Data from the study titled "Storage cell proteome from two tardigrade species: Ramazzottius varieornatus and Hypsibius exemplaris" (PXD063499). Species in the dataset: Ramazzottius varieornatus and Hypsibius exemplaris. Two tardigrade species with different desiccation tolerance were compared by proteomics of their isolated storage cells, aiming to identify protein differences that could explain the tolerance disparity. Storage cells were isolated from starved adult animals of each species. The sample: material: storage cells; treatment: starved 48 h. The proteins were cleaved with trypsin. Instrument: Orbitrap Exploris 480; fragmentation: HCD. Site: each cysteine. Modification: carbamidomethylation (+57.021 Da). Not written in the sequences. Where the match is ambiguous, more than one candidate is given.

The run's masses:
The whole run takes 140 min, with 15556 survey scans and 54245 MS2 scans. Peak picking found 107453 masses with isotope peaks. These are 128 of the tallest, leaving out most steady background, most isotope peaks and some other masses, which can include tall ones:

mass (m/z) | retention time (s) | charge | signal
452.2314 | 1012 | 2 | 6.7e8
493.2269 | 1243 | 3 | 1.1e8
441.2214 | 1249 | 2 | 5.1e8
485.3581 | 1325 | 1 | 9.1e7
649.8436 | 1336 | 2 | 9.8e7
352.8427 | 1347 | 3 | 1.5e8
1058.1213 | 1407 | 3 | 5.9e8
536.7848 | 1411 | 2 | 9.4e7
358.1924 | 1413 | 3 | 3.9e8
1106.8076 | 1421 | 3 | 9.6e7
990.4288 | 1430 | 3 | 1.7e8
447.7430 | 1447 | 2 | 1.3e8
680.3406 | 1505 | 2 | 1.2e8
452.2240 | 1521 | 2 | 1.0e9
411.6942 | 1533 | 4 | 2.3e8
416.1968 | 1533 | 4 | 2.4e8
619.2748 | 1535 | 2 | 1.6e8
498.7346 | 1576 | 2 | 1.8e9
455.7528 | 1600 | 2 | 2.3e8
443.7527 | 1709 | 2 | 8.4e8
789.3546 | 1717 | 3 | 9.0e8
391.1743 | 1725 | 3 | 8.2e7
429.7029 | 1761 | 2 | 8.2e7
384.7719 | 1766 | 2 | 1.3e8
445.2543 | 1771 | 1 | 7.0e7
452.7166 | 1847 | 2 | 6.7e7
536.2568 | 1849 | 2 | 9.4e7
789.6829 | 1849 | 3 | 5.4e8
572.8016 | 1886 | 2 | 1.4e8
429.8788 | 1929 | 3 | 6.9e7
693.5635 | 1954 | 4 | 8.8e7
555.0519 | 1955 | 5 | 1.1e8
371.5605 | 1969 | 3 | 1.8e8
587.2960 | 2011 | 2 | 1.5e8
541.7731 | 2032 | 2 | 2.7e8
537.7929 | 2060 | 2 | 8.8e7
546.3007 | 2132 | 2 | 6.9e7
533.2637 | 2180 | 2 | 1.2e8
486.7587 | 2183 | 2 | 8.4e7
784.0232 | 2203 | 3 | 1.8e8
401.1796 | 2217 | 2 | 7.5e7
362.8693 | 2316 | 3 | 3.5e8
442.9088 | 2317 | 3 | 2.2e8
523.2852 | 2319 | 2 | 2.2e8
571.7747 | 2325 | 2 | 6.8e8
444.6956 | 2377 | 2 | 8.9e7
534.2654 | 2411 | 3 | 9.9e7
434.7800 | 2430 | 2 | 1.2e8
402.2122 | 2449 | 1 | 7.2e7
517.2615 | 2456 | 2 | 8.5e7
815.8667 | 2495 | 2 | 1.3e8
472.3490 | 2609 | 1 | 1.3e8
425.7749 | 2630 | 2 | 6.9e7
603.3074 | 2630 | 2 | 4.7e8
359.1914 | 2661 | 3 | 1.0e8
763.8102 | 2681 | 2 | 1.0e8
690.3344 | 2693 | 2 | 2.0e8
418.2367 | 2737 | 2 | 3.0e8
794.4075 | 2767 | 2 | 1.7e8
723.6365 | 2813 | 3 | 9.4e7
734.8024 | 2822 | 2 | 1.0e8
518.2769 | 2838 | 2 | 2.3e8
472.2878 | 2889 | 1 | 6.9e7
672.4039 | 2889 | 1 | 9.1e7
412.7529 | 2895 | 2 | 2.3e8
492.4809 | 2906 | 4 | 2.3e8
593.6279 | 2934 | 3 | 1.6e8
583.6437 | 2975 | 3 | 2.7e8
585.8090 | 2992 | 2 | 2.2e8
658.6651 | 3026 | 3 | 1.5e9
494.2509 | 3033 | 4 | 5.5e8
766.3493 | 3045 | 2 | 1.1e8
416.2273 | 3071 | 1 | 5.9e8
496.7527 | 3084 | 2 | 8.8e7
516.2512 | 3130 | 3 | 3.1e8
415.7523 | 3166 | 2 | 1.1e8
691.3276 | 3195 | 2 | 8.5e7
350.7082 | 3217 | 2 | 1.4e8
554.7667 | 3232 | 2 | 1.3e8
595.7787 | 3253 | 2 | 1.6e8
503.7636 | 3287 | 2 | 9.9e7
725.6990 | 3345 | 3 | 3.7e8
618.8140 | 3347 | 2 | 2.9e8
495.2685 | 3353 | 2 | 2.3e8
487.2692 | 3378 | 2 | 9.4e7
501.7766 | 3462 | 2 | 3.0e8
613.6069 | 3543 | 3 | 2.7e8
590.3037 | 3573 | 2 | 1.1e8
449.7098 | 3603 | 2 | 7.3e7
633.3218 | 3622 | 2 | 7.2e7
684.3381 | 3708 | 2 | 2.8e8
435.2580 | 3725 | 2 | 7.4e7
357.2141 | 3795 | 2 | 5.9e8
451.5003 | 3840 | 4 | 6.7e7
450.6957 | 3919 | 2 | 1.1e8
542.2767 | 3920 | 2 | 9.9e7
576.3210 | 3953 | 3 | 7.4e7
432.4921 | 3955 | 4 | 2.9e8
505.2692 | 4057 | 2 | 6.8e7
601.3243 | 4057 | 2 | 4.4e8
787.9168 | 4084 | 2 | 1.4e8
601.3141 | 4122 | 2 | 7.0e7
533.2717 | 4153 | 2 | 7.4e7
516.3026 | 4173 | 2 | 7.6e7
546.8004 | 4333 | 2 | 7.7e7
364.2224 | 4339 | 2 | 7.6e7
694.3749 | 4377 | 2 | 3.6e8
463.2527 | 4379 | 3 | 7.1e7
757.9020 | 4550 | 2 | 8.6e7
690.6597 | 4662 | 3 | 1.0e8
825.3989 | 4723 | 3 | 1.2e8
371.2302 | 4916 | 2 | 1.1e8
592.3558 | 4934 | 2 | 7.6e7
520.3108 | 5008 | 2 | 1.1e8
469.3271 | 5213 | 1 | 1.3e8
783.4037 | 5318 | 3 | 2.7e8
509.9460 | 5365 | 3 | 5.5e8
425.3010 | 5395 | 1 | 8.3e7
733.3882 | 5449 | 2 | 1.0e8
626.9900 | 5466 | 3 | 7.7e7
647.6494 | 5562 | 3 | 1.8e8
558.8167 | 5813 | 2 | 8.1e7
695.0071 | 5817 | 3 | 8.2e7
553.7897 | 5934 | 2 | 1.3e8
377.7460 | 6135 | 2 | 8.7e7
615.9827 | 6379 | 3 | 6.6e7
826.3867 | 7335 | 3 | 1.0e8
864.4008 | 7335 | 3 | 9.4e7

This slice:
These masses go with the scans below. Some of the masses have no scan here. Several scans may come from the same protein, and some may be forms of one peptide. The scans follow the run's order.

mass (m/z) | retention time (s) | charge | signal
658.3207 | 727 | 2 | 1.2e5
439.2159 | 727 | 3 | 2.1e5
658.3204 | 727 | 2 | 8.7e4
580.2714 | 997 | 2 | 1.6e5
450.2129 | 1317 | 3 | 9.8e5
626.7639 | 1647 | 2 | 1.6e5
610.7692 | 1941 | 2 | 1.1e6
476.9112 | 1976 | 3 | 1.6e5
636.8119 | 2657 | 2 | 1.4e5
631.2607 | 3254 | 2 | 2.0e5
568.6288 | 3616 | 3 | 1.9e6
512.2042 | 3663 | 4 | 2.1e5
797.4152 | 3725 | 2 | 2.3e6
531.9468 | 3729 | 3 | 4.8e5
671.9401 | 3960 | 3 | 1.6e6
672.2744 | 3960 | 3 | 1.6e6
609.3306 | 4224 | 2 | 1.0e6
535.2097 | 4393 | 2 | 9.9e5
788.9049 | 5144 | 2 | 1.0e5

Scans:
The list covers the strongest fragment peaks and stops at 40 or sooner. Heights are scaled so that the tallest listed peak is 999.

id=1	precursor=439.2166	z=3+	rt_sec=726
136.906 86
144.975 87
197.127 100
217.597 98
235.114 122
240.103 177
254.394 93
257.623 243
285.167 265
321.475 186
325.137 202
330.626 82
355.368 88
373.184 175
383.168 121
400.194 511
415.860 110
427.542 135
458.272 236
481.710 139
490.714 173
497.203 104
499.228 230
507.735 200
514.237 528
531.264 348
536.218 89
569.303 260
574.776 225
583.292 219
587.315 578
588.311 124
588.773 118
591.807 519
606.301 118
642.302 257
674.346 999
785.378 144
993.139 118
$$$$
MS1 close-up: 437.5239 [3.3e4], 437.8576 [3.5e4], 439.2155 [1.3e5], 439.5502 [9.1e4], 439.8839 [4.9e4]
Likeliest peptide: RQDNQSERPVS [0.99]
Peak labels:
458.272: y4
587.315: y5
674.346: y6
285.167: b2
400.194: b3
514.237: b4
257.623: b4^2
507.735: b8^2
569.303: y5-H2O
785.378: y7-NH3
383.168: b3-NH3
499.228: b8-NH3^2
197.127: int(PV)
373.184: int(SER)

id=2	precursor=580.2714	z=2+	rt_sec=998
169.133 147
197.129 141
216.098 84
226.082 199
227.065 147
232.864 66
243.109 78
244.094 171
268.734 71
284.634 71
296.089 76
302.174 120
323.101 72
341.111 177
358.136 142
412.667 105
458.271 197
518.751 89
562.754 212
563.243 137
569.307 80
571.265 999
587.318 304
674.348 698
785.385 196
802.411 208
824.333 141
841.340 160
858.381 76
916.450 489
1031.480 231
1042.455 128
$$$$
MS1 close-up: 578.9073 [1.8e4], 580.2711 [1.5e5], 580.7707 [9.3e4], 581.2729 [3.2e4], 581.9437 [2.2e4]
Against scan 1, this peptide measures about 156.10 Da lighter. Recurring here: scan 1's y4, y5 and y6. Moved by the same mass: scan 1's b3 to 244.094 (b2 here), b4 to 358.136 (b3 here).
Likeliest peptide: QDNQSERPVS [0.99]
Peak labels:
302.174: y3
458.271: y4
587.318: y5
674.348: y6
802.411: y7
916.450: y8
1031.480: y9
244.094: b2
358.136: b3
858.381: b7
569.307: y5-H2O
785.385: y7-NH3
226.082: b2-H2O
227.065: b2-NH3
341.111: b3-NH3
841.340: b7-NH3
518.751: b9-H2O^2
216.098: a2
571.265: parent-H2O^2
169.133: int(PV-CO)
197.129: int(PV)
243.109: int(NQ)

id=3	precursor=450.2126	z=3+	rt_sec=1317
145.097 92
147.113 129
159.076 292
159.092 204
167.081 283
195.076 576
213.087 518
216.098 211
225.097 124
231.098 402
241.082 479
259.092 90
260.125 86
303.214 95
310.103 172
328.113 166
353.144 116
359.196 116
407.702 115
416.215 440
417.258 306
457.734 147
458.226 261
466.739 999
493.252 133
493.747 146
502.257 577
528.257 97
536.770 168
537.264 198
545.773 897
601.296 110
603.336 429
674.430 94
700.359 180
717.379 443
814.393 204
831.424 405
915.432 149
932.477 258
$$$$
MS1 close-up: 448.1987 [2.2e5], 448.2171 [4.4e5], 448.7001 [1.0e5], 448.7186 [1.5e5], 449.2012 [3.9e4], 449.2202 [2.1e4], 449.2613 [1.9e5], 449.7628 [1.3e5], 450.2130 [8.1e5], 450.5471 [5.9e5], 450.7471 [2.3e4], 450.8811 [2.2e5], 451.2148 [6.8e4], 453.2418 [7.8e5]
Likeliest peptide: EESATNNWNRK [0.99]
Peak labels:
147.113: y1
303.214: y2
417.258: y3
603.336: y4
717.379: y5
359.196: y5^2
831.424: y6
416.215: y6^2
932.477: y7
466.739: y7^2
502.257: y8^2
545.773: y9^2
259.092: b2
700.359: y5-NH3
814.393: y6-NH3
407.702: y6-NH3^2
457.734: y7-H2O^2
458.226: y7-NH3^2
493.252: y8-H2O^2
493.747: y8-NH3^2
536.770: y9-H2O^2
537.264: y9-NH3^2
601.296: y10-H2O^2
241.082: b2-H2O
328.113: b3-H2O
231.098: a2
159.076: int(SA)
216.098: int(TN)
260.125: int(SAT)
159.092: immonium W

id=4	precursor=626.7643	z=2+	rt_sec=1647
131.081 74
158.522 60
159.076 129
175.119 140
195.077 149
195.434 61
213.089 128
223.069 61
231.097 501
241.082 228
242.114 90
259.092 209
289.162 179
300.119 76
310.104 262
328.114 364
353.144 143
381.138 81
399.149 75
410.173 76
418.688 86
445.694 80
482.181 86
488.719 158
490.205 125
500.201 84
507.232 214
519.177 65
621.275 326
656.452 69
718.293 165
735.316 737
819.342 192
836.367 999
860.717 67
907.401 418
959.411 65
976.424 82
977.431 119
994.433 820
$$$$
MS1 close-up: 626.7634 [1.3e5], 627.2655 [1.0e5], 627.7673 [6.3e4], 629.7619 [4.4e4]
Relative to scan 3, the neutral mass is about 96.10 Da lighter. Shared peaks include scan 3's b2. Shifted by that mass, divided by the ion's charge: scan 3's y4 to 507.232 (y3 here), y5 to 621.275 (y4 here), y6 to 735.316 (y5 here), y7 to 836.367 (y6 here), y7^2 to 418.688 (y6^2 here).
Likeliest peptide: EESATNNW(diox)NR [0.90]
Peak labels:
175.119: y1
289.162: y2
507.232: y3
621.275: y4
735.316: y5
836.367: y6
418.688: y6^2
907.401: y7
994.433: y8
259.092: b2
490.205: y3-NH3
718.293: y5-NH3
819.342: y6-NH3
410.173: y6-NH3^2
445.694: y7-NH3^2
976.424: y8-H2O
488.719: y8-H2O^2
241.082: b2-H2O
328.114: b3-H2O
399.149: b4-H2O
500.201: b5-H2O
231.097: a2
131.081: int(SA-CO)
159.076: int(SA)

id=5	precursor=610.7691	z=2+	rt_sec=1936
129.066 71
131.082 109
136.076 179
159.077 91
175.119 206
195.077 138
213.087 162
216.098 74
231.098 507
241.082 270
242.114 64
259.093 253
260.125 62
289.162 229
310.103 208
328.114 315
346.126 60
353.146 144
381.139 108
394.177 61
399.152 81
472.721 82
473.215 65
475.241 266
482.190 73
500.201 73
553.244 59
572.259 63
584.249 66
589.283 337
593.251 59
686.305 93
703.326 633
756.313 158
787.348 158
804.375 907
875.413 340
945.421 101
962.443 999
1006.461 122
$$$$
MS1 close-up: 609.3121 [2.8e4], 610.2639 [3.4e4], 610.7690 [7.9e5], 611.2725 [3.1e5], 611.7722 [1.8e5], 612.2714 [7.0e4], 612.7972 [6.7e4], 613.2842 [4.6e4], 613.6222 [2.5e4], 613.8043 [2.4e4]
Compared with scan 4, this peptide measures about 31.99 Da lighter. Shared peaks include scan 4's b2, y1 and y2. Shifted by that mass: scan 4's y3 to 475.241, y4 to 589.283, y5 to 703.326, y6 to 804.375, y7 to 875.413.
Likeliest peptide: EESATNNWNR [0.99]
Peak labels:
175.119: y1
289.162: y2
475.241: y3
589.283: y4
703.326: y5
804.375: y6
875.413: y7
962.443: y8
259.093: b2
346.126: b3
572.259: y4-NH3
686.305: y5-NH3
787.348: y6-NH3
394.177: y6-NH3^2
945.421: y8-NH3
472.721: y8-H2O^2
473.215: y8-NH3^2
241.082: b2-H2O
328.114: b3-H2O
399.152: b4-H2O
500.201: b5-H2O
231.098: a2
131.082: int(SA-CO)
159.077: int(SA)
216.098: int(TN)
242.114: int(SAT-H2O)
260.125: int(SAT)

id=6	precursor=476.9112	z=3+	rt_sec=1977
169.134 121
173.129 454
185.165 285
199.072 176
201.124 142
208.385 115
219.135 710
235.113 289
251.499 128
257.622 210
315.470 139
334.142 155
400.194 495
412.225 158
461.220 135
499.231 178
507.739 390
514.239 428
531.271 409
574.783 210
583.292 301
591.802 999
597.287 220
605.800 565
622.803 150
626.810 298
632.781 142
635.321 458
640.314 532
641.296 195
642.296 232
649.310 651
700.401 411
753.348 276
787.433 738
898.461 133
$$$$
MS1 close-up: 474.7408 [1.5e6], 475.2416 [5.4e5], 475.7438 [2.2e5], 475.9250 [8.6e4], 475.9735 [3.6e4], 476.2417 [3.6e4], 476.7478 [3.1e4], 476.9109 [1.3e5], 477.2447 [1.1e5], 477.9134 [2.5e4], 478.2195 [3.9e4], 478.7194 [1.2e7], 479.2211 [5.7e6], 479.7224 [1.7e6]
Compared with scan 1, the neutral mass is about 113.08 Da heavier. Recurring here: scan 1's b3, b4, b4^2 and b8^2. Moved by the same mass: scan 1's y5 to 700.401 (y6 here), y6 to 787.433 (y7 here).
Likeliest peptide: RQDNQSERPVSL [0.99]
Peak labels:
219.135: y2
700.401: y6
787.433: y7
400.194: b3
514.239: b4
257.622: b4^2
642.296: b5
507.739: b8^2
605.800: b10^2
649.310: b11^2
201.124: y2-H2O
898.461: y8-NH3
499.231: b8-NH3^2
597.287: b10-NH3^2
640.314: b11-H2O^2

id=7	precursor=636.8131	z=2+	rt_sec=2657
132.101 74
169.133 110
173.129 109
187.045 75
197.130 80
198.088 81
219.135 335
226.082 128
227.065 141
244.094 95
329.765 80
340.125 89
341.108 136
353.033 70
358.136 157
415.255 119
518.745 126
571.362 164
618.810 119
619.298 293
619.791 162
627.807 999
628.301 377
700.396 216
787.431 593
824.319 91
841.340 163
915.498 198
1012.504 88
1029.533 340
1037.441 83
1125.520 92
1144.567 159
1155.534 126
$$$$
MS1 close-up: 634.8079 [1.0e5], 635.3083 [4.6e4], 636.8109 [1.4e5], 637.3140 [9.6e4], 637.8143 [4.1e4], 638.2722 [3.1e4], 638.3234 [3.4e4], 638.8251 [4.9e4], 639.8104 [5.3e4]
Against scan 2, the neutral mass is about 113.08 Da heavier. Recurring here: that scan's b2 and b3. Moved by the same mass: scan 2's y3 to 415.255 (y4 here), y4 to 571.362 (y5 here), y5 to 700.396 (y6 here), y6 to 787.431 (y7 here), y7 to 915.498 (y8 here).
Likeliest peptide: QDNQSERPVSL [0.99]
Peak labels:
132.101: y1
219.135: y2
415.255: y4
571.362: y5
700.396: y6
787.431: y7
915.498: y8
1029.533: y9
1144.567: y10
244.094: b2
358.136: b3
1012.504: y9-NH3
226.082: b2-H2O
227.065: b2-NH3
340.125: b3-H2O
341.108: b3-NH3
841.340: b7-NH3
518.745: b9-H2O^2
627.807: parent-H2O^2
628.301: parent-NH3^2
169.133: int(PV-CO)
197.130: int(PV)

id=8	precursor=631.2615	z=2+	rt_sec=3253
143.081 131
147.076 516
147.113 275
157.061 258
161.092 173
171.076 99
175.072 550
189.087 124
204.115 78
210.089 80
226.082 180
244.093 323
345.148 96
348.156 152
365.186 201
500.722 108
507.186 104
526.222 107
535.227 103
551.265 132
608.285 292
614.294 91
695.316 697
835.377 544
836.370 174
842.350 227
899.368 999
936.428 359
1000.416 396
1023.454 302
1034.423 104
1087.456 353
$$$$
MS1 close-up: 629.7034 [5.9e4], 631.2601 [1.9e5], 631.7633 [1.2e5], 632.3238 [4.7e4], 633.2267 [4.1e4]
Likeliest peptide: SSSTGM(ox)SGWW(diox)K [0.85]
Peak labels:
147.113: y1
365.186: y2
551.265: y3
608.285: y4
695.316: y5
348.156: y5^2
842.350: y6
899.368: y7
1000.416: y8
500.722: y8^2
1087.456: y9
175.072: b2
835.377: y7-CH4SO
936.428: y8-CH4SO
1023.454: y9-CH4SO
535.227: y9-H2O^2
157.061: b2-H2O
244.093: b3-H2O
147.076: a2
161.092: int(ST-CO)
171.076: int(ST-H2O)
189.087: int(ST)

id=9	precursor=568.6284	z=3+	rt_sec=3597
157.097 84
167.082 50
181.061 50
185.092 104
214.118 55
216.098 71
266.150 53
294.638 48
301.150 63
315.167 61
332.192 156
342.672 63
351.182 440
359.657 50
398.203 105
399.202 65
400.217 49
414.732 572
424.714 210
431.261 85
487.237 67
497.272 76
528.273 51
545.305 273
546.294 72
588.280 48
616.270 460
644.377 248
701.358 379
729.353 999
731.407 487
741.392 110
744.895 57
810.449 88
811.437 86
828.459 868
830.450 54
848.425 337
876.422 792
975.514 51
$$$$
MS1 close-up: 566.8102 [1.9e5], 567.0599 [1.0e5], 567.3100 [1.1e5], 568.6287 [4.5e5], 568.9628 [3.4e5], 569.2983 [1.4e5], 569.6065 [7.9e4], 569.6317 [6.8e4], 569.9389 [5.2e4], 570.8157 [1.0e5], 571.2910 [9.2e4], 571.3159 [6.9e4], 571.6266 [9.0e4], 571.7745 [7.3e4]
Likeliest peptide: SQDREIFPSVNVNAK [0.99]
Peak labels:
332.192: y3
431.261: y4
545.305: y5
644.377: y6
731.407: y7
828.459: y8
414.732: y8^2
744.895: y13^2
216.098: b2
616.270: b5
729.353: b6
876.422: b7
487.237: b8^2
315.167: y3-NH3
528.273: y5-NH3
810.449: y8-H2O
811.437: y8-NH3
701.358: a6
848.425: a7
157.097: int(PS-CO)
167.082: int(PS-H2O)
185.092: int(PS)
214.118: int(VN)
301.150: int(SVN)
398.203: int(PSVN)
399.202: int(NVNA)
400.217: int(SVNV)
497.272: int(PSVNV)

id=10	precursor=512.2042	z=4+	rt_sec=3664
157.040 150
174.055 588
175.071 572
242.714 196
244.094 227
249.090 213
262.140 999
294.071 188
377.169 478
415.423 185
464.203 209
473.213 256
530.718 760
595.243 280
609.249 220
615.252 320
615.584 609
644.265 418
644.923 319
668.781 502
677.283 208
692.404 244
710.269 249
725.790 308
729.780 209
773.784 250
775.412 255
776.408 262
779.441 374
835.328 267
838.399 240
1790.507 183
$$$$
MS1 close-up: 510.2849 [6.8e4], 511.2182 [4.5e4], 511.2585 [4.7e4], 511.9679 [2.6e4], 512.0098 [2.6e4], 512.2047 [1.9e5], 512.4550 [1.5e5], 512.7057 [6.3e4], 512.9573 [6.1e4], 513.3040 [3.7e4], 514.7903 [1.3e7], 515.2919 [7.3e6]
Likeliest peptide: DSDRDAERDFEDW(diox)DDK [0.90]
Peak labels:
262.140: y2
377.169: y3
595.243: y4
710.269: y5
615.252: y14^3
644.265: y15^3
473.213: b8^2
530.718: b9^2
668.781: b11^2
835.328: b13^2
464.203: b8-H2O^2
175.071: a2
615.584: y14^3 iso1

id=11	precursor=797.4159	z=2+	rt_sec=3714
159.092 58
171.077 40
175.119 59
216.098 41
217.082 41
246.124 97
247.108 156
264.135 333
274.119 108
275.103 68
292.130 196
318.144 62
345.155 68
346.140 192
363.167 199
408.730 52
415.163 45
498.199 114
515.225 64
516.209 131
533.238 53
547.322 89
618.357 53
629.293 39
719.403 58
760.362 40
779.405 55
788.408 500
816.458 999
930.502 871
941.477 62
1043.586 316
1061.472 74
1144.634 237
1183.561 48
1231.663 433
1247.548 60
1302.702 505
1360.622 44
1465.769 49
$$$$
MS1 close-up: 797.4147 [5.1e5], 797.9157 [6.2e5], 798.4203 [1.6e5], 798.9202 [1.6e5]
Likeliest peptide: QYASTINPTATASLR [0.99]
Peak labels:
175.119: y1
547.322: y5
618.357: y6
719.403: y7
816.458: y8
408.730: y8^2
930.502: y9
1043.586: y10
1144.634: y11
1231.663: y12
1302.702: y13
1465.769: y14
292.130: b2
363.167: b3
274.119: b2-H2O
275.103: b2-NH3
345.155: b3-H2O
346.140: b3-NH3
533.238: b5-H2O
760.362: b7-H2O
264.135: a2
788.408: parent-H2O^2

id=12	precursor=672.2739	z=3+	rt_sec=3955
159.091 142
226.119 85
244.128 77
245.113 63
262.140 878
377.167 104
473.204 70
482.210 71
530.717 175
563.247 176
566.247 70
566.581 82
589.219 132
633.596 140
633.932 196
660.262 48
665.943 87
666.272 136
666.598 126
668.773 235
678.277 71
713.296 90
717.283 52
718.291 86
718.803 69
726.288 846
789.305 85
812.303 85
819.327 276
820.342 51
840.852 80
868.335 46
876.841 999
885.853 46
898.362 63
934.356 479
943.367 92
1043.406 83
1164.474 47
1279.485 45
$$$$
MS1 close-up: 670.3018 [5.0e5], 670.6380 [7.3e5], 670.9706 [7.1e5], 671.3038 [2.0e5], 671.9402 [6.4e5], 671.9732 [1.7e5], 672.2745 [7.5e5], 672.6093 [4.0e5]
Likeliest peptide: DSDRDAERDFEDWDDK at M+1 [0.99]
Peak labels:
262.140: y2
377.167: y3
563.247: y4
678.277: y5
713.296: y11^2
566.247: y13^3
633.596: y15^3
589.219: b5
660.262: b6
789.305: b7
473.204: b8^2
530.717: b9^2
668.773: b11^2
726.288: b12^2
819.327: b13^2
876.841: b14^2
934.356: b15^2
244.128: y2-H2O
245.113: y2-NH3
1043.406: b9-NH3
717.283: b12-H2O^2
868.335: b14-NH3^2
665.943: parent-H2O^3
666.272: parent-NH3^3
159.091: immonium W
566.581: y13^3 iso1
633.932: y15^3 iso1

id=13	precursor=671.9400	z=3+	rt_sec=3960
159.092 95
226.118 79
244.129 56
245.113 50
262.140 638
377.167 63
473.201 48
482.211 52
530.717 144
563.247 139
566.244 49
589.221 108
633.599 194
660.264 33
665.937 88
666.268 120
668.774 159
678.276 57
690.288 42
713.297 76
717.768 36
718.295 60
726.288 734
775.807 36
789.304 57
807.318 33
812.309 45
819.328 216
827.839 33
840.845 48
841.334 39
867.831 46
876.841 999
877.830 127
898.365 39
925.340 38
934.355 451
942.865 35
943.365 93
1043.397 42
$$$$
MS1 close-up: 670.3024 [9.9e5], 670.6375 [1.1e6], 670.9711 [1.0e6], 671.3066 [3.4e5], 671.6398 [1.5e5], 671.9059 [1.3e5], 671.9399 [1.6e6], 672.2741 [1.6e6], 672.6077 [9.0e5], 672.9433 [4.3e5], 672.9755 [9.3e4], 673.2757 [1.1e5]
Against scan 10, this peptide measures about 31.99 Da lighter. Shared peaks include scan 10's b8^2, b9^2, b11^2, y2 and y3. Shifted by that mass, divided by the ion's charge: that scan's b13^2 to 819.328, y4 to 563.247, y5 to 678.276, y15^3 to 633.599.
Likeliest peptide: DSDRDAERDFEDWDDK [0.99]
Peak labels:
262.140: y2
377.167: y3
563.247: y4
678.276: y5
807.318: y6
713.297: y11^2
566.244: y13^3
633.599: y15^3
589.221: b5
660.264: b6
789.304: b7
473.201: b8^2
530.717: b9^2
668.774: b11^2
726.288: b12^2
819.328: b13^2
876.841: b14^2
934.355: b15^2
244.129: y2-H2O
245.113: y2-NH3
1043.397: b9-NH3
717.768: b12-NH3^2
867.831: b14-H2O^2
925.340: b15-H2O^2
665.937: parent-H2O^3
666.268: parent-NH3^3
159.092: immonium W

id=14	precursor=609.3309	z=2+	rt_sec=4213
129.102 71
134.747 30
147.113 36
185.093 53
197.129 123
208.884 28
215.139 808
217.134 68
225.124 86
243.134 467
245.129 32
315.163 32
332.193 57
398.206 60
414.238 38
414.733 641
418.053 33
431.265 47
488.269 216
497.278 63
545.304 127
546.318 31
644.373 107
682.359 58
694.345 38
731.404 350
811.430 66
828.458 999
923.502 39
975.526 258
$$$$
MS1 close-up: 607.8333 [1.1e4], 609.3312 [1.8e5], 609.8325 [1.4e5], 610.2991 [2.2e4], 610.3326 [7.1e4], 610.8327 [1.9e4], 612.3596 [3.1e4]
Against scan 9, the neutral mass is about 486.22 Da lighter. The peaks in common include scan 9's y3, y4, y5, y6, y7, y8 and y8^2. Shifted by that mass: that scan's b6 to 243.134 (b2 here).
Likeliest peptide: EIFPSVNVNAK [0.99]
Peak labels:
147.113: y1
332.193: y3
431.265: y4
545.304: y5
644.373: y6
731.404: y7
828.458: y8
414.733: y8^2
975.526: y9
488.269: y9^2
243.134: b2
129.102: y1-H2O
315.163: y3-NH3
414.238: y4-NH3
811.430: y8-NH3
225.124: b2-H2O
215.139: a2
185.093: int(PS)
217.134: int(FP-CO)
245.129: int(FP)
398.206: int(PSVN)

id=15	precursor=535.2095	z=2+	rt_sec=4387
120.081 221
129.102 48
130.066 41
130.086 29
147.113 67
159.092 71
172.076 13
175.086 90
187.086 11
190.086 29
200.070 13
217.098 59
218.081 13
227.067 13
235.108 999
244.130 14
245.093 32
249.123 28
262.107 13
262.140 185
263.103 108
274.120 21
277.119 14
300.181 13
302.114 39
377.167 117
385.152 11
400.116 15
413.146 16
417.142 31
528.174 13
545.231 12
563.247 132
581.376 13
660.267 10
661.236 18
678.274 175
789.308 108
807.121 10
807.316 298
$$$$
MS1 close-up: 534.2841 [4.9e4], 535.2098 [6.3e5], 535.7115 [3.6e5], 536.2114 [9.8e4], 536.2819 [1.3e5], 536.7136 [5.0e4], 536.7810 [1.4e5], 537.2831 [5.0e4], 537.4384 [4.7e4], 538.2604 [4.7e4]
Against scan 13, this peptide measures about 944.39 Da lighter. The peaks in common include scan 13's y2, y3, y4, y5 and y6.
Likeliest peptide: DFEDWDDK [0.99]
Peak labels:
147.113: y1
262.140: y2
377.167: y3
563.247: y4
678.274: y5
807.316: y6
263.103: b2
129.102: y1-H2O
130.086: y1-NH3
244.130: y2-H2O
545.231: y4-H2O
660.267: y5-H2O
789.308: y6-H2O
245.093: b2-H2O
235.108: a2
249.123: int(FE-CO)
274.120: int(DW-CO)
277.119: int(FE)
302.114: int(DW)
417.142: int(DWD)
120.081: immonium F
159.092: immonium W

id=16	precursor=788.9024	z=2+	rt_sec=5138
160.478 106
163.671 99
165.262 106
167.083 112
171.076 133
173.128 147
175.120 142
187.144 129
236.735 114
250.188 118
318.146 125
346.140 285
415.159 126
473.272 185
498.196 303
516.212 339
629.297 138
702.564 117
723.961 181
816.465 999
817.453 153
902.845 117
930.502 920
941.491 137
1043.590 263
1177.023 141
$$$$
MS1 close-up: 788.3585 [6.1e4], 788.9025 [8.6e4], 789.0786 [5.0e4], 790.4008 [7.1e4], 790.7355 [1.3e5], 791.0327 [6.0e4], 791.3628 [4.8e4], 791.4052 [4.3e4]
Against scan 11, the neutral mass is about 17.03 Da lighter. Recurring here: that scan's y1, y8, y9 and y10. Shifted by that mass: that scan's b3 to 346.140.
Likeliest peptide: (pyro)-QYASTINPTATASLR [0.90]
Peak labels:
175.120: y1
816.465: y8
930.502: y9
1043.590: y10
346.140: b3
415.159: b4-H2O
516.212: b5-H2O
629.297: b6-H2O
318.146: a3

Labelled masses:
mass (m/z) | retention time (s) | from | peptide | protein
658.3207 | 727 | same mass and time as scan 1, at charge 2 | RQDNQSERPVS | Vitellogenin domain-containing protein (A0A1D1UL60)
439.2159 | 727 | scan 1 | RQDNQSERPVS | Vitellogenin domain-containing protein (A0A1D1UL60)
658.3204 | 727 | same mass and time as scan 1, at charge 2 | RQDNQSERPVS | Vitellogenin domain-containing protein (A0A1D1UL60)
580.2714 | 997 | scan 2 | QDNQSERPVS | Vitellogenin domain-containing protein (A0A1D1UL60)
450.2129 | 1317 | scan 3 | EESATNNWNRK | Vitellogenin domain-containing protein (A0A1D1UL60)
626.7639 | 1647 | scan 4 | EESATNNW(diox)NR | Vitellogenin domain-containing protein (A0A1D1UL60)
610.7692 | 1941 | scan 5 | EESATNNWNR | Vitellogenin domain-containing protein (A0A1D1UL60)
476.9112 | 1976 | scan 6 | RQDNQSERPVSL | Vitellogenin domain-containing protein (A0A1D1UL60)
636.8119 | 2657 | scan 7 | QDNQSERPVSL | Vitellogenin domain-containing protein (A0A1D1UL60)
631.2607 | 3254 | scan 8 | SSSTGM(ox)SGWW(diox)K | Vitellogenin domain-containing protein (A0A1D1UL60)
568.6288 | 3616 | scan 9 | SQDREIFPSVNVNAK | Vitellogenin domain-containing protein (A0A1D1UL60)
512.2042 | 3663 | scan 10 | DSDRDAERDFEDW(diox)DDK | Vitellogenin domain-containing protein (A0A1D1UL60)
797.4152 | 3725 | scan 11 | QYASTINPTATASLR | Vitellogenin domain-containing protein (A0A1D1UL60)
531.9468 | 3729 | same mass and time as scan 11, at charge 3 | QYASTINPTATASLR | Vitellogenin domain-containing protein (A0A1D1UL60)
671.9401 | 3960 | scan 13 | DSDRDAERDFEDWDDK | Vitellogenin domain-containing protein (A0A1D1UL60)
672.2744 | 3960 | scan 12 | DSDRDAERDFEDWDDK at M+1 | Vitellogenin domain-containing protein (A0A1D1UL60)
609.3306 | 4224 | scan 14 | EIFPSVNVNAK | Vitellogenin domain-containing protein (A0A1D1UL60)
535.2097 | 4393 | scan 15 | DFEDWDDK | Vitellogenin domain-containing protein (A0A1D1UL60)
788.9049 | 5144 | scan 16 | (pyro)-QYASTINPTATASLR | Vitellogenin domain-containing protein (A0A1D1UL60)

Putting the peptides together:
- Scans 1, 2, 3, 4, 5, 6, 7, 8, 9, 10, 11, 12, 13, 14, 15 and 16: 12 peptides of Vitellogenin domain-containing protein (RvY_01091-1, A0A1D1UL60). These scans cover residues 2117-2127, 2133-2144, 2152-2178, 2199-2213 and 2216-2230 of its 3233 residues.